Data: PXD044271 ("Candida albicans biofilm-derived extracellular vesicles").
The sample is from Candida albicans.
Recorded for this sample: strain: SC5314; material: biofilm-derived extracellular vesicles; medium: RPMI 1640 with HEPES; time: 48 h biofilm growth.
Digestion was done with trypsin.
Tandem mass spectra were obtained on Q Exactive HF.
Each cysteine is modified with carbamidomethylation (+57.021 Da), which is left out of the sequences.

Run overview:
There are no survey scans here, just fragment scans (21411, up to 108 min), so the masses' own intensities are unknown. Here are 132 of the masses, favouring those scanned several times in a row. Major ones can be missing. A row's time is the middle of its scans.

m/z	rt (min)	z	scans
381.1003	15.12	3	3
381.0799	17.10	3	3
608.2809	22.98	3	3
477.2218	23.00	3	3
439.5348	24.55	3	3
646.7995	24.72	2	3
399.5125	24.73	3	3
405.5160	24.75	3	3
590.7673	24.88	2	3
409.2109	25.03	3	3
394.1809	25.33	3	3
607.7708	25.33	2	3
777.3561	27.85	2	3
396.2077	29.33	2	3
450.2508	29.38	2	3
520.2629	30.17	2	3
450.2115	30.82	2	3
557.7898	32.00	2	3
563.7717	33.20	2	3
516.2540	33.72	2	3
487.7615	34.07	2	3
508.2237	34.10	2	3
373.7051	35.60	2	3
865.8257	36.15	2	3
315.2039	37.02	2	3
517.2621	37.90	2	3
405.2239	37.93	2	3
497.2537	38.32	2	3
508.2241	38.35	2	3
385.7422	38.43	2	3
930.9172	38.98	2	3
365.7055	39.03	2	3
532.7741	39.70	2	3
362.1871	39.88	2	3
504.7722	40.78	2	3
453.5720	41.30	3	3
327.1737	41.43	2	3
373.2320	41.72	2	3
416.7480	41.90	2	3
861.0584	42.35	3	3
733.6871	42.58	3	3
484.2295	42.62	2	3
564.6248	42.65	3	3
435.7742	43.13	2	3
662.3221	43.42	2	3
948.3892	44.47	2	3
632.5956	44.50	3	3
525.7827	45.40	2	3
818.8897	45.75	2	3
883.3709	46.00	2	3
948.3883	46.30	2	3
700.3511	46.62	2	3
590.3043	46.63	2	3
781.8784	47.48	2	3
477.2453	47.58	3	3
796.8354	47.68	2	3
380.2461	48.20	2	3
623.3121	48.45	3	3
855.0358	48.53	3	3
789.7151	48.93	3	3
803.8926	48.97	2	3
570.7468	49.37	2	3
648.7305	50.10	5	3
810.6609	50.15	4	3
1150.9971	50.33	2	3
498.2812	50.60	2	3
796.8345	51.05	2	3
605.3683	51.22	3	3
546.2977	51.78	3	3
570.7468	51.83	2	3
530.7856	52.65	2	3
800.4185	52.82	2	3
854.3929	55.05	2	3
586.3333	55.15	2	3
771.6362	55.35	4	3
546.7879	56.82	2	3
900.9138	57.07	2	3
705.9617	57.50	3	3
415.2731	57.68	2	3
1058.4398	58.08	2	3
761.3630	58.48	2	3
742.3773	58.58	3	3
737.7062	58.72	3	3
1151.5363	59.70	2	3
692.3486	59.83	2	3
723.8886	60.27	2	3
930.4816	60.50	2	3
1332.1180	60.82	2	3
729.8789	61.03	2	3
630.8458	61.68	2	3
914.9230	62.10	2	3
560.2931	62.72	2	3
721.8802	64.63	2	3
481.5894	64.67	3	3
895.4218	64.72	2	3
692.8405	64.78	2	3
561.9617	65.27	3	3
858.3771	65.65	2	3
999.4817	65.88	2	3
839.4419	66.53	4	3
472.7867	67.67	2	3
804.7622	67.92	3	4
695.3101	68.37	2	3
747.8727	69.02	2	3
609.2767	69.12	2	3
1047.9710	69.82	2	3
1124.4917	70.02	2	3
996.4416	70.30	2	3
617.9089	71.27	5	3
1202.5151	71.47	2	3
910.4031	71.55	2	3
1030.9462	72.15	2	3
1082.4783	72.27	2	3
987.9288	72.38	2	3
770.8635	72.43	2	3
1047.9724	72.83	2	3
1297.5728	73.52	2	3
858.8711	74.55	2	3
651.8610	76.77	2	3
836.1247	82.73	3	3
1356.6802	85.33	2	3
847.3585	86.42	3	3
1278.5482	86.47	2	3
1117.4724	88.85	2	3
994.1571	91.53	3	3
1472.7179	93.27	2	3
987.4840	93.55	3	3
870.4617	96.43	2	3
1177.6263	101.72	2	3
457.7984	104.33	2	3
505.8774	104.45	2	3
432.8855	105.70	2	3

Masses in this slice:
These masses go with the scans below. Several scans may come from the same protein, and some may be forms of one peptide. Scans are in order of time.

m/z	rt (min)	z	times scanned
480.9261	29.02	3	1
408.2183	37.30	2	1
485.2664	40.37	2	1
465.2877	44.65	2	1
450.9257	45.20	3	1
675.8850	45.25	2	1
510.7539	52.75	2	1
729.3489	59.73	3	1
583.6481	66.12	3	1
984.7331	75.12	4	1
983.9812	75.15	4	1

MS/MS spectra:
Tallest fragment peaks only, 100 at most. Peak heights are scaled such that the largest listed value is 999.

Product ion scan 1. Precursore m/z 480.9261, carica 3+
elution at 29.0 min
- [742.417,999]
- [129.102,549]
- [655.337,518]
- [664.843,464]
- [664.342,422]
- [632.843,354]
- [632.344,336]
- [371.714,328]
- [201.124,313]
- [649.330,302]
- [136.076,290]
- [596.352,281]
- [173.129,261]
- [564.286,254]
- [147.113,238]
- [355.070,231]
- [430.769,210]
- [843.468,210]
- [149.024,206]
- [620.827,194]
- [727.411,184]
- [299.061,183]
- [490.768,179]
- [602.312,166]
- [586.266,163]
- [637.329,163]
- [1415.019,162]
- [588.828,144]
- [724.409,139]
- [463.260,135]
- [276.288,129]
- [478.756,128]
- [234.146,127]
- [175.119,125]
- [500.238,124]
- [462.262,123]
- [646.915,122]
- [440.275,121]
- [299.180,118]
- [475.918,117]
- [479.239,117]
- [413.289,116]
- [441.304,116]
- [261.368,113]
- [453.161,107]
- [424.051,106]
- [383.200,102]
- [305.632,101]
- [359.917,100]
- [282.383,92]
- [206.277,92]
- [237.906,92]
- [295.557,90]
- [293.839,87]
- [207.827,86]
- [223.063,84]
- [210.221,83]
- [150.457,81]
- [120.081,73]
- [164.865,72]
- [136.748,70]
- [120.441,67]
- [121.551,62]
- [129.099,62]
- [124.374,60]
Peak annotations:
| m/z | ion |
|---|---|
| 742.417 | y7 |
| 129.102 | y1-H2O |
| 655.337 | y12-H2O^2+ |
| 664.843 | y12^2+ iso1 |
| 664.342 | y12^2+ |
| 632.843 | y12-CH4SO^2+ iso1 |
| 632.344 | y12-CH4SO^2+ |
| 371.714 | y7^2+ |
| 201.124 | b2 |
| 173.129 | a2 |
| 564.286 | y10^2+ |
| 147.113 | y1 |
| 843.468 | y8 |
| 620.827 | y11^2+ |
| 490.768 | y9^2+ |
| 588.828 | y11-CH4SO^2+ |
| 724.409 | y7-H2O |
| 234.146 | y2 |
Peptide: LSIM[Oxidation]HTPSARPSK (99%)

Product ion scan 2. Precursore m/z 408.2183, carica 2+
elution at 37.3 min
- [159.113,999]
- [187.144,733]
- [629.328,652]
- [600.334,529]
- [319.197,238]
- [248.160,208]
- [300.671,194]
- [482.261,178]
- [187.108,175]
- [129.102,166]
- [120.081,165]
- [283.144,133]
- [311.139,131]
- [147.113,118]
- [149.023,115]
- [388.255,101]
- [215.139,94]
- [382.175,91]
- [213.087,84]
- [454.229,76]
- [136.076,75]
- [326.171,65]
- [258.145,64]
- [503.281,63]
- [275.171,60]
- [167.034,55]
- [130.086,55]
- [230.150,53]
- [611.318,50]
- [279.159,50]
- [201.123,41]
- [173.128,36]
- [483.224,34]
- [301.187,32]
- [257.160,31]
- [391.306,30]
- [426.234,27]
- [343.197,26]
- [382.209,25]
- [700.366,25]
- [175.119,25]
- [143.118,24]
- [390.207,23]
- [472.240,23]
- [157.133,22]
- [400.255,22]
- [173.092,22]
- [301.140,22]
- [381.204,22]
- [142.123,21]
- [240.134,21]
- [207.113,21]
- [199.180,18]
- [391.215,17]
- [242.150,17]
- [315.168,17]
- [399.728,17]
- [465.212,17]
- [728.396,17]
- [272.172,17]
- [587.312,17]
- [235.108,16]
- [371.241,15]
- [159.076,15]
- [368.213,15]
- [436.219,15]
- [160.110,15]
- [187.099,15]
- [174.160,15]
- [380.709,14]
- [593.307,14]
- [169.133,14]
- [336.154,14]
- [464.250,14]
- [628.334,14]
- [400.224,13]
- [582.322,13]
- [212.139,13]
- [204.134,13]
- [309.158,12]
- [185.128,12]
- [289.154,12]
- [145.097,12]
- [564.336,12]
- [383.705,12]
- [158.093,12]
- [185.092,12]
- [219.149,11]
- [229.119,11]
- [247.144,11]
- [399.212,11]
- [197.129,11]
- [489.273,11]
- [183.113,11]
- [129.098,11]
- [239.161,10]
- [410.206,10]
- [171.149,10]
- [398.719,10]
Peak annotations:
| m/z | ion |
|---|---|
| 159.113 | a2 |
| 629.328 | y5 |
| 319.197 | y3 |
| 248.160 | y2 |
| 482.261 | y4 |
| 187.108 | b2 |
| 129.102 | y1-H2O |
| 120.081 | imm F |
| 283.144 | int FY-CO |
| 311.139 | int FY |
| 147.113 | y1 |
| 382.175 | int FYA |
| 136.076 | imm Y |
| 130.086 | y1-NH3 |
| 230.150 | y2-H2O |
| 611.318 | y5-H2O |
| 483.224 | int FYAT |
| 301.187 | y3-H2O |
| 173.092 | int AT |
| 207.113 | int YA-CO |
| 315.168 | y5^2+ |
| 728.396 | y6 |
| 235.108 | int YA |
| 336.154 | int YAT |
| 464.250 | y4-H2O |
| 145.097 | int AT-CO |
| 219.149 | int VF-CO |
| 247.144 | int VF |
| 399.212 | p-H2O^2+ |
| 410.206 | int VFY |
Peptide: SVFYATK (99%)

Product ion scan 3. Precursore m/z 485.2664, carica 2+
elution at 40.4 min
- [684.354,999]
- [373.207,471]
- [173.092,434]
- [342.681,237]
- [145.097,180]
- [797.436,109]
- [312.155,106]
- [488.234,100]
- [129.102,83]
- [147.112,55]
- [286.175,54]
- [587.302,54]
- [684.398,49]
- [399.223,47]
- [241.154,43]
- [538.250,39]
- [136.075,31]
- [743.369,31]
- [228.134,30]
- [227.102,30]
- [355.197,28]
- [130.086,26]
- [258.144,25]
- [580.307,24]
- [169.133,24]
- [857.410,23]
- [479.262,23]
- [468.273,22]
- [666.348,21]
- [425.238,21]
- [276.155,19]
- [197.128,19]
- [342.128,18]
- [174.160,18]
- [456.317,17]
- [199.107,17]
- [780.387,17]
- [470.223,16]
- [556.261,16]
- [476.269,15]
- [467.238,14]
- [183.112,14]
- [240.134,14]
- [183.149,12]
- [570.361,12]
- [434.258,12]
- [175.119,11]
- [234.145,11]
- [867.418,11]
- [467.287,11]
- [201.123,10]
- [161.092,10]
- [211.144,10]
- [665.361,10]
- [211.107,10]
Peak annotations:
| m/z | ion |
|---|---|
| 684.354 | y6 |
| 373.207 | y3 |
| 173.092 | b2 |
| 342.681 | y6^2+ |
| 145.097 | a2 |
| 797.436 | y7 |
| 312.155 | int PVD |
| 488.234 | y4 |
| 129.102 | y1-H2O |
| 147.112 | y1 |
| 286.175 | b3 |
| 587.302 | y5 |
| 399.223 | y7^2+ |
| 538.250 | int PVDPE |
| 227.102 | int PE |
| 355.197 | y3-H2O |
| 130.086 | y1-NH3 |
| 258.144 | y2-H2O |
| 169.133 | int PV-CO |
| 666.348 | y6-H2O |
| 425.238 | int IPVD |
| 276.155 | y2 |
| 197.128 | int PV |
| 342.128 | int DPE |
| 199.107 | int PE-CO |
| 470.223 | y4-H2O |
| 183.149 | int IP-CO |
| 211.144 | int IP |
Peptide: TAIPVDPEK (99%)

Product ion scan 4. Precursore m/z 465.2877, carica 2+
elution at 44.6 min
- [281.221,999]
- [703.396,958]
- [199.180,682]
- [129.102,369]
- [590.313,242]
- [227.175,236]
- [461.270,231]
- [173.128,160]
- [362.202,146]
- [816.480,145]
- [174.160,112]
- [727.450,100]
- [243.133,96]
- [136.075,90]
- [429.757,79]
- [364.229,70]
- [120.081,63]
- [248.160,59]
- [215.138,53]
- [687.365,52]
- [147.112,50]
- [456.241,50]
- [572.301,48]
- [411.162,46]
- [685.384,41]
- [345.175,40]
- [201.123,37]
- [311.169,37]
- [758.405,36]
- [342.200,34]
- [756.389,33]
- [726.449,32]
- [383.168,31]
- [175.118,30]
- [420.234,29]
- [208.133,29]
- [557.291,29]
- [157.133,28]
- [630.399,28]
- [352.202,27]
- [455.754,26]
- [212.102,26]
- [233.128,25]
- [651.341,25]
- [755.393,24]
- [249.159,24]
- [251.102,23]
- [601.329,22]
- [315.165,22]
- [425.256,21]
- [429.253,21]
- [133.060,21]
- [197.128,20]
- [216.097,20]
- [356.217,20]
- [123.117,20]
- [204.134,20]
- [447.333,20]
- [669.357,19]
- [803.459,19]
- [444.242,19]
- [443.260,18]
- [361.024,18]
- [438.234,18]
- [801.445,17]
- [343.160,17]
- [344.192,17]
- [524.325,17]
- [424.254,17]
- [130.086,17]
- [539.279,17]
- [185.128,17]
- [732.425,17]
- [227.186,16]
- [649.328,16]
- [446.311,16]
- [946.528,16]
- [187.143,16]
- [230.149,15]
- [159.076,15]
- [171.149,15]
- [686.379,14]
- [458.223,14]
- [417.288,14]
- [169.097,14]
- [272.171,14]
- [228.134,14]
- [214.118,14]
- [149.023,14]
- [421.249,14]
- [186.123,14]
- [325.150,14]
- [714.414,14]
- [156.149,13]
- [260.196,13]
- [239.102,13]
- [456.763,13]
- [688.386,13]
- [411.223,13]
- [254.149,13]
Peak annotations:
| m/z | ion |
|---|---|
| 703.396 | y6 |
| 199.180 | a2 |
| 129.102 | y1-H2O |
| 590.313 | y5 |
| 227.175 | b2 |
| 461.270 | y4 |
| 362.202 | y3 |
| 816.480 | y7 |
| 243.133 | int IE |
| 248.160 | y2 |
| 215.138 | int IE-CO |
| 147.112 | y1 |
| 456.241 | int IEVN |
| 572.301 | y5-H2O |
| 685.384 | y6-H2O |
| 345.175 | y3-NH3 |
| 342.200 | int IEV |
| 352.202 | y6^2+ |
| 315.165 | int VNT |
| 216.097 | int NT |
| 356.217 | int IIE |
| 444.242 | y4-NH3 |
| 443.260 | y4-H2O |
| 343.160 | int EVN |
| 344.192 | y3-H2O |
| 130.086 | y1-NH3 |
| 230.149 | y2-H2O |
| 214.118 | int VN |
| 186.123 | int VN-CO |
| 325.150 | int EVN-H2O |
Peptide: IIIEVNTK (99%)

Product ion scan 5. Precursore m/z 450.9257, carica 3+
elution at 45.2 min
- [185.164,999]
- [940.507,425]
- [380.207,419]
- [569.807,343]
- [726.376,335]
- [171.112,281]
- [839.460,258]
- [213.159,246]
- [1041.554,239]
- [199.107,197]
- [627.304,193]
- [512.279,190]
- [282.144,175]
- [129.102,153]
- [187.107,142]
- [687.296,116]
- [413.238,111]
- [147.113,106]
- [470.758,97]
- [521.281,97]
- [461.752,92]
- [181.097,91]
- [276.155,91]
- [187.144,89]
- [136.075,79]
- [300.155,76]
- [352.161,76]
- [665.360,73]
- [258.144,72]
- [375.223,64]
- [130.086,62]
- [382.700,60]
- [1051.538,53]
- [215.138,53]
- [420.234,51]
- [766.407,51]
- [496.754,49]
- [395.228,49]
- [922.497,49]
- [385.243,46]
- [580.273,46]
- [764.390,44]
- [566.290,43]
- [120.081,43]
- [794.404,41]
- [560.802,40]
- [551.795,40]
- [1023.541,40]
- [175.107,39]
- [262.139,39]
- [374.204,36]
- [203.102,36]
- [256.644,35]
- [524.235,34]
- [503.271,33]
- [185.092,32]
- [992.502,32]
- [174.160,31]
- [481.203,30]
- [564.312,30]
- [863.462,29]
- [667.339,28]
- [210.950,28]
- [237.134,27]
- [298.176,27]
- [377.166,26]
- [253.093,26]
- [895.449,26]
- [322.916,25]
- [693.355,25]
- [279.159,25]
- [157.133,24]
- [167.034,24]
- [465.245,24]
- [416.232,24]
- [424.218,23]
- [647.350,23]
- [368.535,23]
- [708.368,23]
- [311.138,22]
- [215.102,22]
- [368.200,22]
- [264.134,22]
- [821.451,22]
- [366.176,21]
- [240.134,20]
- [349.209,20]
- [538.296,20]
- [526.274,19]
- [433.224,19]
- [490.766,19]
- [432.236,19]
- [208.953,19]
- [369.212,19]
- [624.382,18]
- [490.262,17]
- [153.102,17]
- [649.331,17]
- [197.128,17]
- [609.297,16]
Peak annotations:
| m/z | ion |
|---|---|
| 185.164 | a2 |
| 940.507 | y8 |
| 380.207 | y10^3+ |
| 569.807 | y10^2+ |
| 726.376 | y6 |
| 171.112 | int PT-CO |
| 839.460 | y7 |
| 213.159 | b2 |
| 1041.554 | y9 |
| 199.107 | int PT |
| 627.304 | y5 |
| 512.279 | y4 |
| 282.144 | int PTT-H2O |
| 129.102 | y1-H2O |
| 187.107 | int VD-CO |
| 413.238 | int IPTT |
| 147.113 | y1 |
| 470.758 | y8^2+ |
| 521.281 | y9^2+ |
| 461.752 | y8-H2O^2+ |
| 181.097 | int PT-H2O |
| 276.155 | y2 |
| 187.144 | int TL-CO |
| 300.155 | int PTT |
| 352.161 | int VDH |
| 258.144 | y2-H2O |
| 375.223 | y3 |
| 130.086 | y1-NH3 |
| 215.138 | int TL |
| 420.234 | y7^2+ |
| 922.497 | y8-H2O |
| 560.802 | y10-H2O^2+ |
| 1023.541 | y9-H2O |
| 175.107 | int TT-CO |
| 203.102 | int TT |
| 256.644 | y4^2+ |
| 185.092 | int TT-H2O |
| 481.203 | int DHVE |
| 237.134 | int HV |
| 253.093 | int DH |
| 465.245 | int LVDH |
| 708.368 | y6-H2O |
| 215.102 | int VD |
| 821.451 | y7-H2O |
| 366.176 | int HVE |
| 197.128 | int TL-H2O |
| 609.297 | y5-H2O |
Peptide: VIPTTLVDHVEK (99%)

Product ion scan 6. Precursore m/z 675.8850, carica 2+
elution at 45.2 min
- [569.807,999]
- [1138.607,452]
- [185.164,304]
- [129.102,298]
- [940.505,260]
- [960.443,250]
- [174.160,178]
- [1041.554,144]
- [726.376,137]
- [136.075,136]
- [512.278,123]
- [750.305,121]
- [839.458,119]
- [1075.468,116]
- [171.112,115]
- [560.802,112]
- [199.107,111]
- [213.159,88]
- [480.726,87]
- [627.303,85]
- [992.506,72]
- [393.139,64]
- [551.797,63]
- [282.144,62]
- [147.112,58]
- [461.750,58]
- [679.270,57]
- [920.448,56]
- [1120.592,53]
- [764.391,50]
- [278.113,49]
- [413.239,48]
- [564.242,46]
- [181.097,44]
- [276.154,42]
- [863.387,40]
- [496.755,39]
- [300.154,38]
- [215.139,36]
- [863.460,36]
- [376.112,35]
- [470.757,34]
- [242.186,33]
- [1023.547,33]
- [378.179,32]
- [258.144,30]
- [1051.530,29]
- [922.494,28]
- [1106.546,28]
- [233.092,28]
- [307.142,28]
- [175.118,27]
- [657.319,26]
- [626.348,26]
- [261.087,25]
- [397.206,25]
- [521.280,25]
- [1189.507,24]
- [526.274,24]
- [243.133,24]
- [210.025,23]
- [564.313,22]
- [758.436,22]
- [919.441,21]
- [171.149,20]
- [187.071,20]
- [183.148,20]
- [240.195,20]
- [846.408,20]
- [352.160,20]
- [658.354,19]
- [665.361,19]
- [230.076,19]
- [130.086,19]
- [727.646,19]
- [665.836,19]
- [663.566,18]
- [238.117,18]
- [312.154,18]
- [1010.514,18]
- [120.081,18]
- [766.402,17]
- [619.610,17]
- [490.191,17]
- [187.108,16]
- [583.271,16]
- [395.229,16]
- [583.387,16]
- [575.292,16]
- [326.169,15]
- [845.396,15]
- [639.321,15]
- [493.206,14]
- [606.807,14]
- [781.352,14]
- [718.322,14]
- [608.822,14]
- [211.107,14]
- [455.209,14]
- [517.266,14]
Same neutral mass as scan 5, at another charge and at about the same time. Recurring here: that scan's y5, y6, y7, y8, y8^2+, y9, y9^2+ and y10^2+.
Peak annotations:
| m/z | ion |
|---|---|
| 569.807 | y10^2+ |
| 1138.607 | y10 |
| 185.164 | a2 |
| 129.102 | y1-H2O |
| 940.505 | y8 |
| 1041.554 | y9 |
| 726.376 | y6 |
| 512.278 | y4 |
| 839.458 | y7 |
| 171.112 | int PT-CO |
| 560.802 | y10-H2O^2+ |
| 199.107 | int PT |
| 213.159 | b2 |
| 627.303 | y5 |
| 282.144 | int PTT-H2O |
| 147.112 | y1 |
| 461.750 | y8-H2O^2+ |
| 1120.592 | y10-H2O |
| 413.239 | int IPTT |
| 181.097 | int PT-H2O |
| 276.154 | y2 |
| 300.154 | int PTT |
| 215.139 | int TL |
| 470.757 | y8^2+ |
| 1023.547 | y9-H2O |
| 258.144 | y2-H2O |
| 922.494 | y8-H2O |
| 626.348 | y11^2+ |
| 521.280 | y9^2+ |
| 352.160 | int VDH |
| 130.086 | y1-NH3 |
Peptide: VIPTTLVDHVEK (99%)
Likely interfering peptide: YNDPLADADACK (2+, m/z 676.79): b2 278.113, y2 307.142, y3 378.179, b3 393.139, b4 490.191, y4 493.206, y5 564.242, y6 679.270, y7 750.305, y8 863.387, y9 960.443, y10 1075.468, y11 1189.507

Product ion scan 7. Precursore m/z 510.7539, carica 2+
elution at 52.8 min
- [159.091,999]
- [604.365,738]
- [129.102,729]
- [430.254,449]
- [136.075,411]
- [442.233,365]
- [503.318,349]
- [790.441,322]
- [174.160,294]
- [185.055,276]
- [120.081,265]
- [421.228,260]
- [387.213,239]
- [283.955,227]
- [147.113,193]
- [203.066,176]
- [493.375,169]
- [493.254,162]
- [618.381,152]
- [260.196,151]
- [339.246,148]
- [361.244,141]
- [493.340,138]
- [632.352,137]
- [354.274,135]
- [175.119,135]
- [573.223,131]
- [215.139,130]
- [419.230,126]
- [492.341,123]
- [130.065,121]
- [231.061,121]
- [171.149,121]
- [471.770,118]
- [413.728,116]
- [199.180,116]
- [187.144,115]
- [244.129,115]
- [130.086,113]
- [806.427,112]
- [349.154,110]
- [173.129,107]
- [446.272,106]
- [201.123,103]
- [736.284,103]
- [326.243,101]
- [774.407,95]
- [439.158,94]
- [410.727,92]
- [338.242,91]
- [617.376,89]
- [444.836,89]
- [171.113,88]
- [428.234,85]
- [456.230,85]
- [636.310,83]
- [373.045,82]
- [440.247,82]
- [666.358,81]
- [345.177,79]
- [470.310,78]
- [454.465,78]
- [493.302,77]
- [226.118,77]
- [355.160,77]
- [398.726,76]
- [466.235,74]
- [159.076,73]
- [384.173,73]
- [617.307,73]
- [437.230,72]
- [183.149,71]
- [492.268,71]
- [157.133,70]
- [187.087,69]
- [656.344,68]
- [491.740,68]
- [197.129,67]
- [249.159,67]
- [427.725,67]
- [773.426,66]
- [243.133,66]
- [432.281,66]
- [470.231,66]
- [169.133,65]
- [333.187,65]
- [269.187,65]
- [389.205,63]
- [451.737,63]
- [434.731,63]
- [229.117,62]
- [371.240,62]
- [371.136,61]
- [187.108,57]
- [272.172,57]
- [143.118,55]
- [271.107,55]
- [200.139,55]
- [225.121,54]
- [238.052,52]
Peak annotations:
| m/z | ion |
|---|---|
| 159.091 | imm W |
| 604.365 | y6 |
| 129.102 | y1-H2O |
| 503.318 | y5 |
| 790.441 | y7 |
| 387.213 | y7-NH3^2+ |
| 147.113 | y1 |
| 203.066 | a2 |
| 260.196 | y2 |
| 361.244 | y3 |
| 231.061 | b2 |
| 244.129 | int TAA |
| 130.086 | y1-NH3 |
| 345.177 | int TAAT |
| 226.118 | int TAA-H2O |
| 432.281 | y4 |
Peptide: DDWTAATLK (99%)

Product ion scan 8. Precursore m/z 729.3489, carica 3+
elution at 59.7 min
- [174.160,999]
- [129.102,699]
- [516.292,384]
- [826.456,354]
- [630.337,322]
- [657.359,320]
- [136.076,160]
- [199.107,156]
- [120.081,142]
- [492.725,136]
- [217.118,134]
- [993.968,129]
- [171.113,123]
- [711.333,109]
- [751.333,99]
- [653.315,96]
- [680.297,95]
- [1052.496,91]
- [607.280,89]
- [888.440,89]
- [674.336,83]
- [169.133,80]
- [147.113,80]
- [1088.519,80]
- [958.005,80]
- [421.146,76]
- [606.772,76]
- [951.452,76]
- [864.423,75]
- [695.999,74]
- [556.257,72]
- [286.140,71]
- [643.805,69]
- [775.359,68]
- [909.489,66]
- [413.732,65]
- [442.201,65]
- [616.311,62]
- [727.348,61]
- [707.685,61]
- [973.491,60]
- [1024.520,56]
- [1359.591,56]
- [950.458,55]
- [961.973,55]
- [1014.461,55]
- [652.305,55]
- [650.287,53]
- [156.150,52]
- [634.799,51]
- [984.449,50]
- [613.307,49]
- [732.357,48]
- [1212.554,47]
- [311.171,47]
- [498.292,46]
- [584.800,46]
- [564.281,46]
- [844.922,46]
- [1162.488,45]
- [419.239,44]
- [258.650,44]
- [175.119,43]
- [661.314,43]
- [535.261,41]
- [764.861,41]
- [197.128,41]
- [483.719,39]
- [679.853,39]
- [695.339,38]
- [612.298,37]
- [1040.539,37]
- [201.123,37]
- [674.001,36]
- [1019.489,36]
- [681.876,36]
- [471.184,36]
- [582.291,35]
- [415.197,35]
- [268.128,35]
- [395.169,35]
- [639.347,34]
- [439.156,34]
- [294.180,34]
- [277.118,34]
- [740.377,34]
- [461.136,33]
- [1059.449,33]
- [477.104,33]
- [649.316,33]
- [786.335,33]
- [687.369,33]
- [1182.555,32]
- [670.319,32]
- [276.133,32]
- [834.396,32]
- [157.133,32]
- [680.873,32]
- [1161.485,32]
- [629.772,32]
Peak annotations:
| m/z | ion |
|---|---|
| 516.292 | y4 |
| 826.456 | y7 |
| 630.337 | y5 |
| 199.107 | b2 |
| 120.081 | imm F |
| 492.725 | b9^2+ |
| 993.968 | y17^2+ |
| 171.113 | a2 |
| 680.297 | b12^2+ |
| 1088.519 | y9 |
| 286.140 | b3 |
| 909.489 | y8-CH4SO |
| 413.732 | y7^2+ |
| 727.348 | y12^2+ |
| 707.685 | p-CH4SO^3+ |
| 973.491 | y8 |
| 1024.520 | y9-CH4SO |
| 1359.591 | b12 |
| 950.458 | y16^2+ |
| 961.973 | y17-CH4SO^2+ |
| 984.449 | b9 |
| 613.307 | y5-NH3 |
| 732.357 | b7 |
| 1212.554 | b11 |
| 311.171 | int PVN |
| 419.239 | y3 |
| 258.650 | y4^2+ |
| 175.119 | y1 |
| 483.719 | b9-H2O^2+ |
| 695.339 | y18^3+ |
| 415.197 | b4-H2O |
| 268.128 | b3-H2O |
Peptide: TPSFEGIHDIDM[Oxidation]PVNPPFR as its M+1 isotope (99%)

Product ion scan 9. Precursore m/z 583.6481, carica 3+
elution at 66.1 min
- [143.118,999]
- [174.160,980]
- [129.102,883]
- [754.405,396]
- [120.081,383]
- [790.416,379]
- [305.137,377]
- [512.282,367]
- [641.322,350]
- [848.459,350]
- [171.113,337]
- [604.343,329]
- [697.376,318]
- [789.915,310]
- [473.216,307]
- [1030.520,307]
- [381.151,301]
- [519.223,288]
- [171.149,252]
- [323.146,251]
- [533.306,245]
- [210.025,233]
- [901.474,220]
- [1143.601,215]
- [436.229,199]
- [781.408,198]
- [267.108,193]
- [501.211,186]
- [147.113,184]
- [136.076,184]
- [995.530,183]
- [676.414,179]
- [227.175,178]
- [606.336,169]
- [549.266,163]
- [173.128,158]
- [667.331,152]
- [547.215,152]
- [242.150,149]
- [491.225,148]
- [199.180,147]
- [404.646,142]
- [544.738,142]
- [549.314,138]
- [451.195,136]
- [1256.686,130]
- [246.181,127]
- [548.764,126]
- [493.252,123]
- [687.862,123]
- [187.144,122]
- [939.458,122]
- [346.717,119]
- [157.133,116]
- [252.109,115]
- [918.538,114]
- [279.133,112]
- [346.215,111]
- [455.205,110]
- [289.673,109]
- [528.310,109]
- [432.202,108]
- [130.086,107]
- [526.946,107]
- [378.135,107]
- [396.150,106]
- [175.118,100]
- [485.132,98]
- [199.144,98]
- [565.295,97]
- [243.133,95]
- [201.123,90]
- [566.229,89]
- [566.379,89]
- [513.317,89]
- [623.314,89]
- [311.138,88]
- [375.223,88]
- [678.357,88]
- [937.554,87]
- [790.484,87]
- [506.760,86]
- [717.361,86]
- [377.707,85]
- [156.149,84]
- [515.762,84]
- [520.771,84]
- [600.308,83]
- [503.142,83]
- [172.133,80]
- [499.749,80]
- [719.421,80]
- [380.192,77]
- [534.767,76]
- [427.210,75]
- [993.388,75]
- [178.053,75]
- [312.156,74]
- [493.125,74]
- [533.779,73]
Peak annotations:
| m/z | ion |
|---|---|
| 143.118 | a2 |
| 129.102 | y1-H2O |
| 754.405 | y6 |
| 120.081 | imm F |
| 790.416 | y13^2+ iso1 |
| 512.282 | y4 |
| 641.322 | y5 |
| 848.459 | b8 |
| 171.113 | b2 |
| 697.376 | y11^2+ |
| 789.915 | y13^2+ |
| 1030.520 | y8 |
| 323.146 | int ANH |
| 901.474 | y7 |
| 1143.601 | y9 |
| 436.229 | int IANH |
| 781.408 | y13-NH3^2+ |
| 147.113 | y1 |
| 995.530 | b9 |
| 606.336 | b6 |
| 242.150 | b3 |
| 1256.686 | y10 |
| 246.181 | y2 |
| 493.252 | b5 |
| 687.862 | b12^2+ |
| 130.086 | y1-NH3 |
| 526.946 | y13^3+ |
| 396.150 | int EHE |
| 623.314 | y5-H2O |
| 375.223 | y3 |
| 506.760 | y8-H2O^2+ |
| 377.707 | y6^2+ |
| 515.762 | y8^2+ |
| 719.421 | b7 |
| 380.192 | int LEH |
Peptide: GIANHLIEFLEHEVK (99%)

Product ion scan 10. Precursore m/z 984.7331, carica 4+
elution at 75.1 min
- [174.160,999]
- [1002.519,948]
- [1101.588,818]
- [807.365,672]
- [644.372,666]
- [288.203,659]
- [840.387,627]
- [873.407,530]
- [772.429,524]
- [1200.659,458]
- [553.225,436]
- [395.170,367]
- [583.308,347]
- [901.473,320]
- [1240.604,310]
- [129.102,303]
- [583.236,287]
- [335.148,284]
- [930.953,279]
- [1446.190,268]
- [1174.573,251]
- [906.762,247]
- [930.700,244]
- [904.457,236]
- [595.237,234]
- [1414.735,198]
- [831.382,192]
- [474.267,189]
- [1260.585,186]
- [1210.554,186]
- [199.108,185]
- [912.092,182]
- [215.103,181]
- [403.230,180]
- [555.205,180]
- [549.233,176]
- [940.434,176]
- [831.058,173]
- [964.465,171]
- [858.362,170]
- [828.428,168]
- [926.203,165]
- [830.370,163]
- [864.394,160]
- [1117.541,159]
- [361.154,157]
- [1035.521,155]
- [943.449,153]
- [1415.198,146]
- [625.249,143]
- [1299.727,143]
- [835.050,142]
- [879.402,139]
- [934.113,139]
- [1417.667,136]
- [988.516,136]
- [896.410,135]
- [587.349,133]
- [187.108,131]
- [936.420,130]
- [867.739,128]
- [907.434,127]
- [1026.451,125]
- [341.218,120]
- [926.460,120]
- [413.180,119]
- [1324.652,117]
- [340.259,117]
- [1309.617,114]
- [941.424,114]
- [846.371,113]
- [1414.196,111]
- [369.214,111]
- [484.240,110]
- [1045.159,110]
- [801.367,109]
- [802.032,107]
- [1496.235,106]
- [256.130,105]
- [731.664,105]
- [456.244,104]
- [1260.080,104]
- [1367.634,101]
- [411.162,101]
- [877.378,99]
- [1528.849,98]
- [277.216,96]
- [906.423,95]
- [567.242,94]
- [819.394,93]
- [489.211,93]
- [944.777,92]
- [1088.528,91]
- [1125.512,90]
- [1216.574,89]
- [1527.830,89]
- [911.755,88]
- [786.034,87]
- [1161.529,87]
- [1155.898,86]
Peak annotations:
| m/z | ion |
|---|---|
| 1002.519 | y9 |
| 1101.588 | y10 |
| 644.372 | y6 |
| 288.203 | y2 |
| 840.387 | b23^3+ |
| 772.429 | y7 |
| 1200.659 | y11 |
| 583.308 | b6 |
| 901.473 | y8 |
| 1446.190 | y26^2+ |
| 474.267 | y4 |
| 1260.585 | b23^2+ iso1 |
| 912.092 | b25^3+ iso1 |
| 215.103 | b2 |
| 403.230 | y3 |
| 964.465 | y26^3+ |
| 830.370 | b8 |
| 1117.541 | y30^3+ |
| 361.154 | int LSC |
| 943.449 | b9 |
| 1299.727 | y12 |
| 587.349 | y5 |
| 187.108 | a2 |
| 1414.196 | y26-CH4SO^2+ |
| 369.214 | int PTGL |
| 256.130 | int PTG |
| 456.244 | int PTGLS |
| 1260.080 | b23^2+ |
| 944.777 | b26^3+ |
| 1088.528 | y29^3+ |
| 1527.830 | y14 |
| 911.755 | b25^3+ |
Peptide: VDPTGLSCIVPM[Oxidation]ASHVDQTEHDLDVVVTEQGLADLR as its M+3 isotope (95%)

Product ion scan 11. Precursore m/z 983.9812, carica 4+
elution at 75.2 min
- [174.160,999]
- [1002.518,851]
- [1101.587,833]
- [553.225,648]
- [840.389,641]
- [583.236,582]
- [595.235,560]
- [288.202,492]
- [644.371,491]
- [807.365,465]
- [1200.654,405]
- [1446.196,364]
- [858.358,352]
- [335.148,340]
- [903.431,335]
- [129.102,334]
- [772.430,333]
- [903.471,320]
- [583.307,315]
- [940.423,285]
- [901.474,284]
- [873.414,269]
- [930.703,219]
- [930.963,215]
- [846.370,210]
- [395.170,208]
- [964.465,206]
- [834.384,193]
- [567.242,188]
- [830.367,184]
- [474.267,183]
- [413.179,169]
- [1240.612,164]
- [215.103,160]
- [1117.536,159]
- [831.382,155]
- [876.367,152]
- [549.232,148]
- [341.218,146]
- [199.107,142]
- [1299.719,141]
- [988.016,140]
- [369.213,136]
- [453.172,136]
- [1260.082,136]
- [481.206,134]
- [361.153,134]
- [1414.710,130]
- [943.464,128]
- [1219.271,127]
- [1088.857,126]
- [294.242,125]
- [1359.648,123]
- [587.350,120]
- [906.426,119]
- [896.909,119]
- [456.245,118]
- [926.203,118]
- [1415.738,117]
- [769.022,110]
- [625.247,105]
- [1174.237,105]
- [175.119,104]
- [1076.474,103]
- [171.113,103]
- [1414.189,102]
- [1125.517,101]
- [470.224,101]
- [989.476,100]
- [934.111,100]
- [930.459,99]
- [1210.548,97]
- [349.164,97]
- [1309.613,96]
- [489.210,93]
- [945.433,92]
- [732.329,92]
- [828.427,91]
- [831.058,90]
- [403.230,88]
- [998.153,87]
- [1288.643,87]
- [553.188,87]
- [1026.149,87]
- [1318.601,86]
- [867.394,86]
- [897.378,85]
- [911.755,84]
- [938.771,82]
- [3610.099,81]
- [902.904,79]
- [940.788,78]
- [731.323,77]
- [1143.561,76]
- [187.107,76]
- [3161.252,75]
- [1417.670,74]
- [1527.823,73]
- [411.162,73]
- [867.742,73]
Peak annotations:
| m/z | ion |
|---|---|
| 1002.518 | y9 |
| 1101.587 | y10 |
| 840.389 | b23^3+ |
| 288.202 | y2 |
| 644.371 | y6 |
| 1200.654 | y11 |
| 1446.196 | y26^2+ |
| 772.430 | y7 |
| 583.307 | b6 |
| 901.474 | y8 |
| 930.703 | y34^4+ iso1 |
| 964.465 | y26^3+ |
| 830.367 | b8 |
| 474.267 | y4 |
| 215.103 | b2 |
| 1117.536 | y30^3+ |
| 1299.719 | y12 |
| 369.213 | int PTGL |
| 1260.082 | b23^2+ |
| 481.206 | int HDLD |
| 361.153 | int LSC |
| 587.350 | y5 |
| 456.245 | int PTGLS |
| 1174.237 | y32^3+ |
| 175.119 | y1 |
| 1414.189 | y26-CH4SO^2+ |
| 470.224 | b5 |
| 930.459 | y34^4+ |
| 403.230 | y3 |
| 1288.643 | y23^2+ |
| 911.755 | b25^3+ |
| 187.107 | a2 |
| 1527.823 | y14 |
Peptide: VDPTGLSCIVPM[Oxidation]ASHVDQTEHDLDVVVTEQGLADLR (98%)

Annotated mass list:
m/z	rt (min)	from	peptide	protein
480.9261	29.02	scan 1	LSIM[Oxidation]HTPSARPSK	ACH1
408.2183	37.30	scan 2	SVFYATK	ACH1
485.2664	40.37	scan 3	TAIPVDPEK	ACH1
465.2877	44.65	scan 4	IIIEVNTK	ACH1
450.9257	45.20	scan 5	VIPTTLVDHVEK	ACH1
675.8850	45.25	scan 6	VIPTTLVDHVEK	ACH1
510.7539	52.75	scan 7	DDWTAATLK	IFG3
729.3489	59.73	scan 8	TPSFEGIHDIDM[Oxidation]PVNPPFR as its M+1 isotope	ACH1
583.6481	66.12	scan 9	GIANHLIEFLEHEVK	ACH1
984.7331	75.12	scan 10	VDPTGLSCIVPM[Oxidation]ASHVDQTEHDLDVVVTEQGLADLR as its M+3 isotope	ACH1
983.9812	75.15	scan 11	VDPTGLSCIVPM[Oxidation]ASHVDQTEHDLDVVVTEQGLADLR	ACH1

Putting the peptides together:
- Scans 1, 2, 3, 4, 5, 6, 8, 9, 10 and 11: 8 peptides of Acetyl-CoA hydrolase (ACH1, P83773). These scans cover residues 47-58, 173-199, 214-222, 247-261, 404-452 and 483-489 of its 524 residues.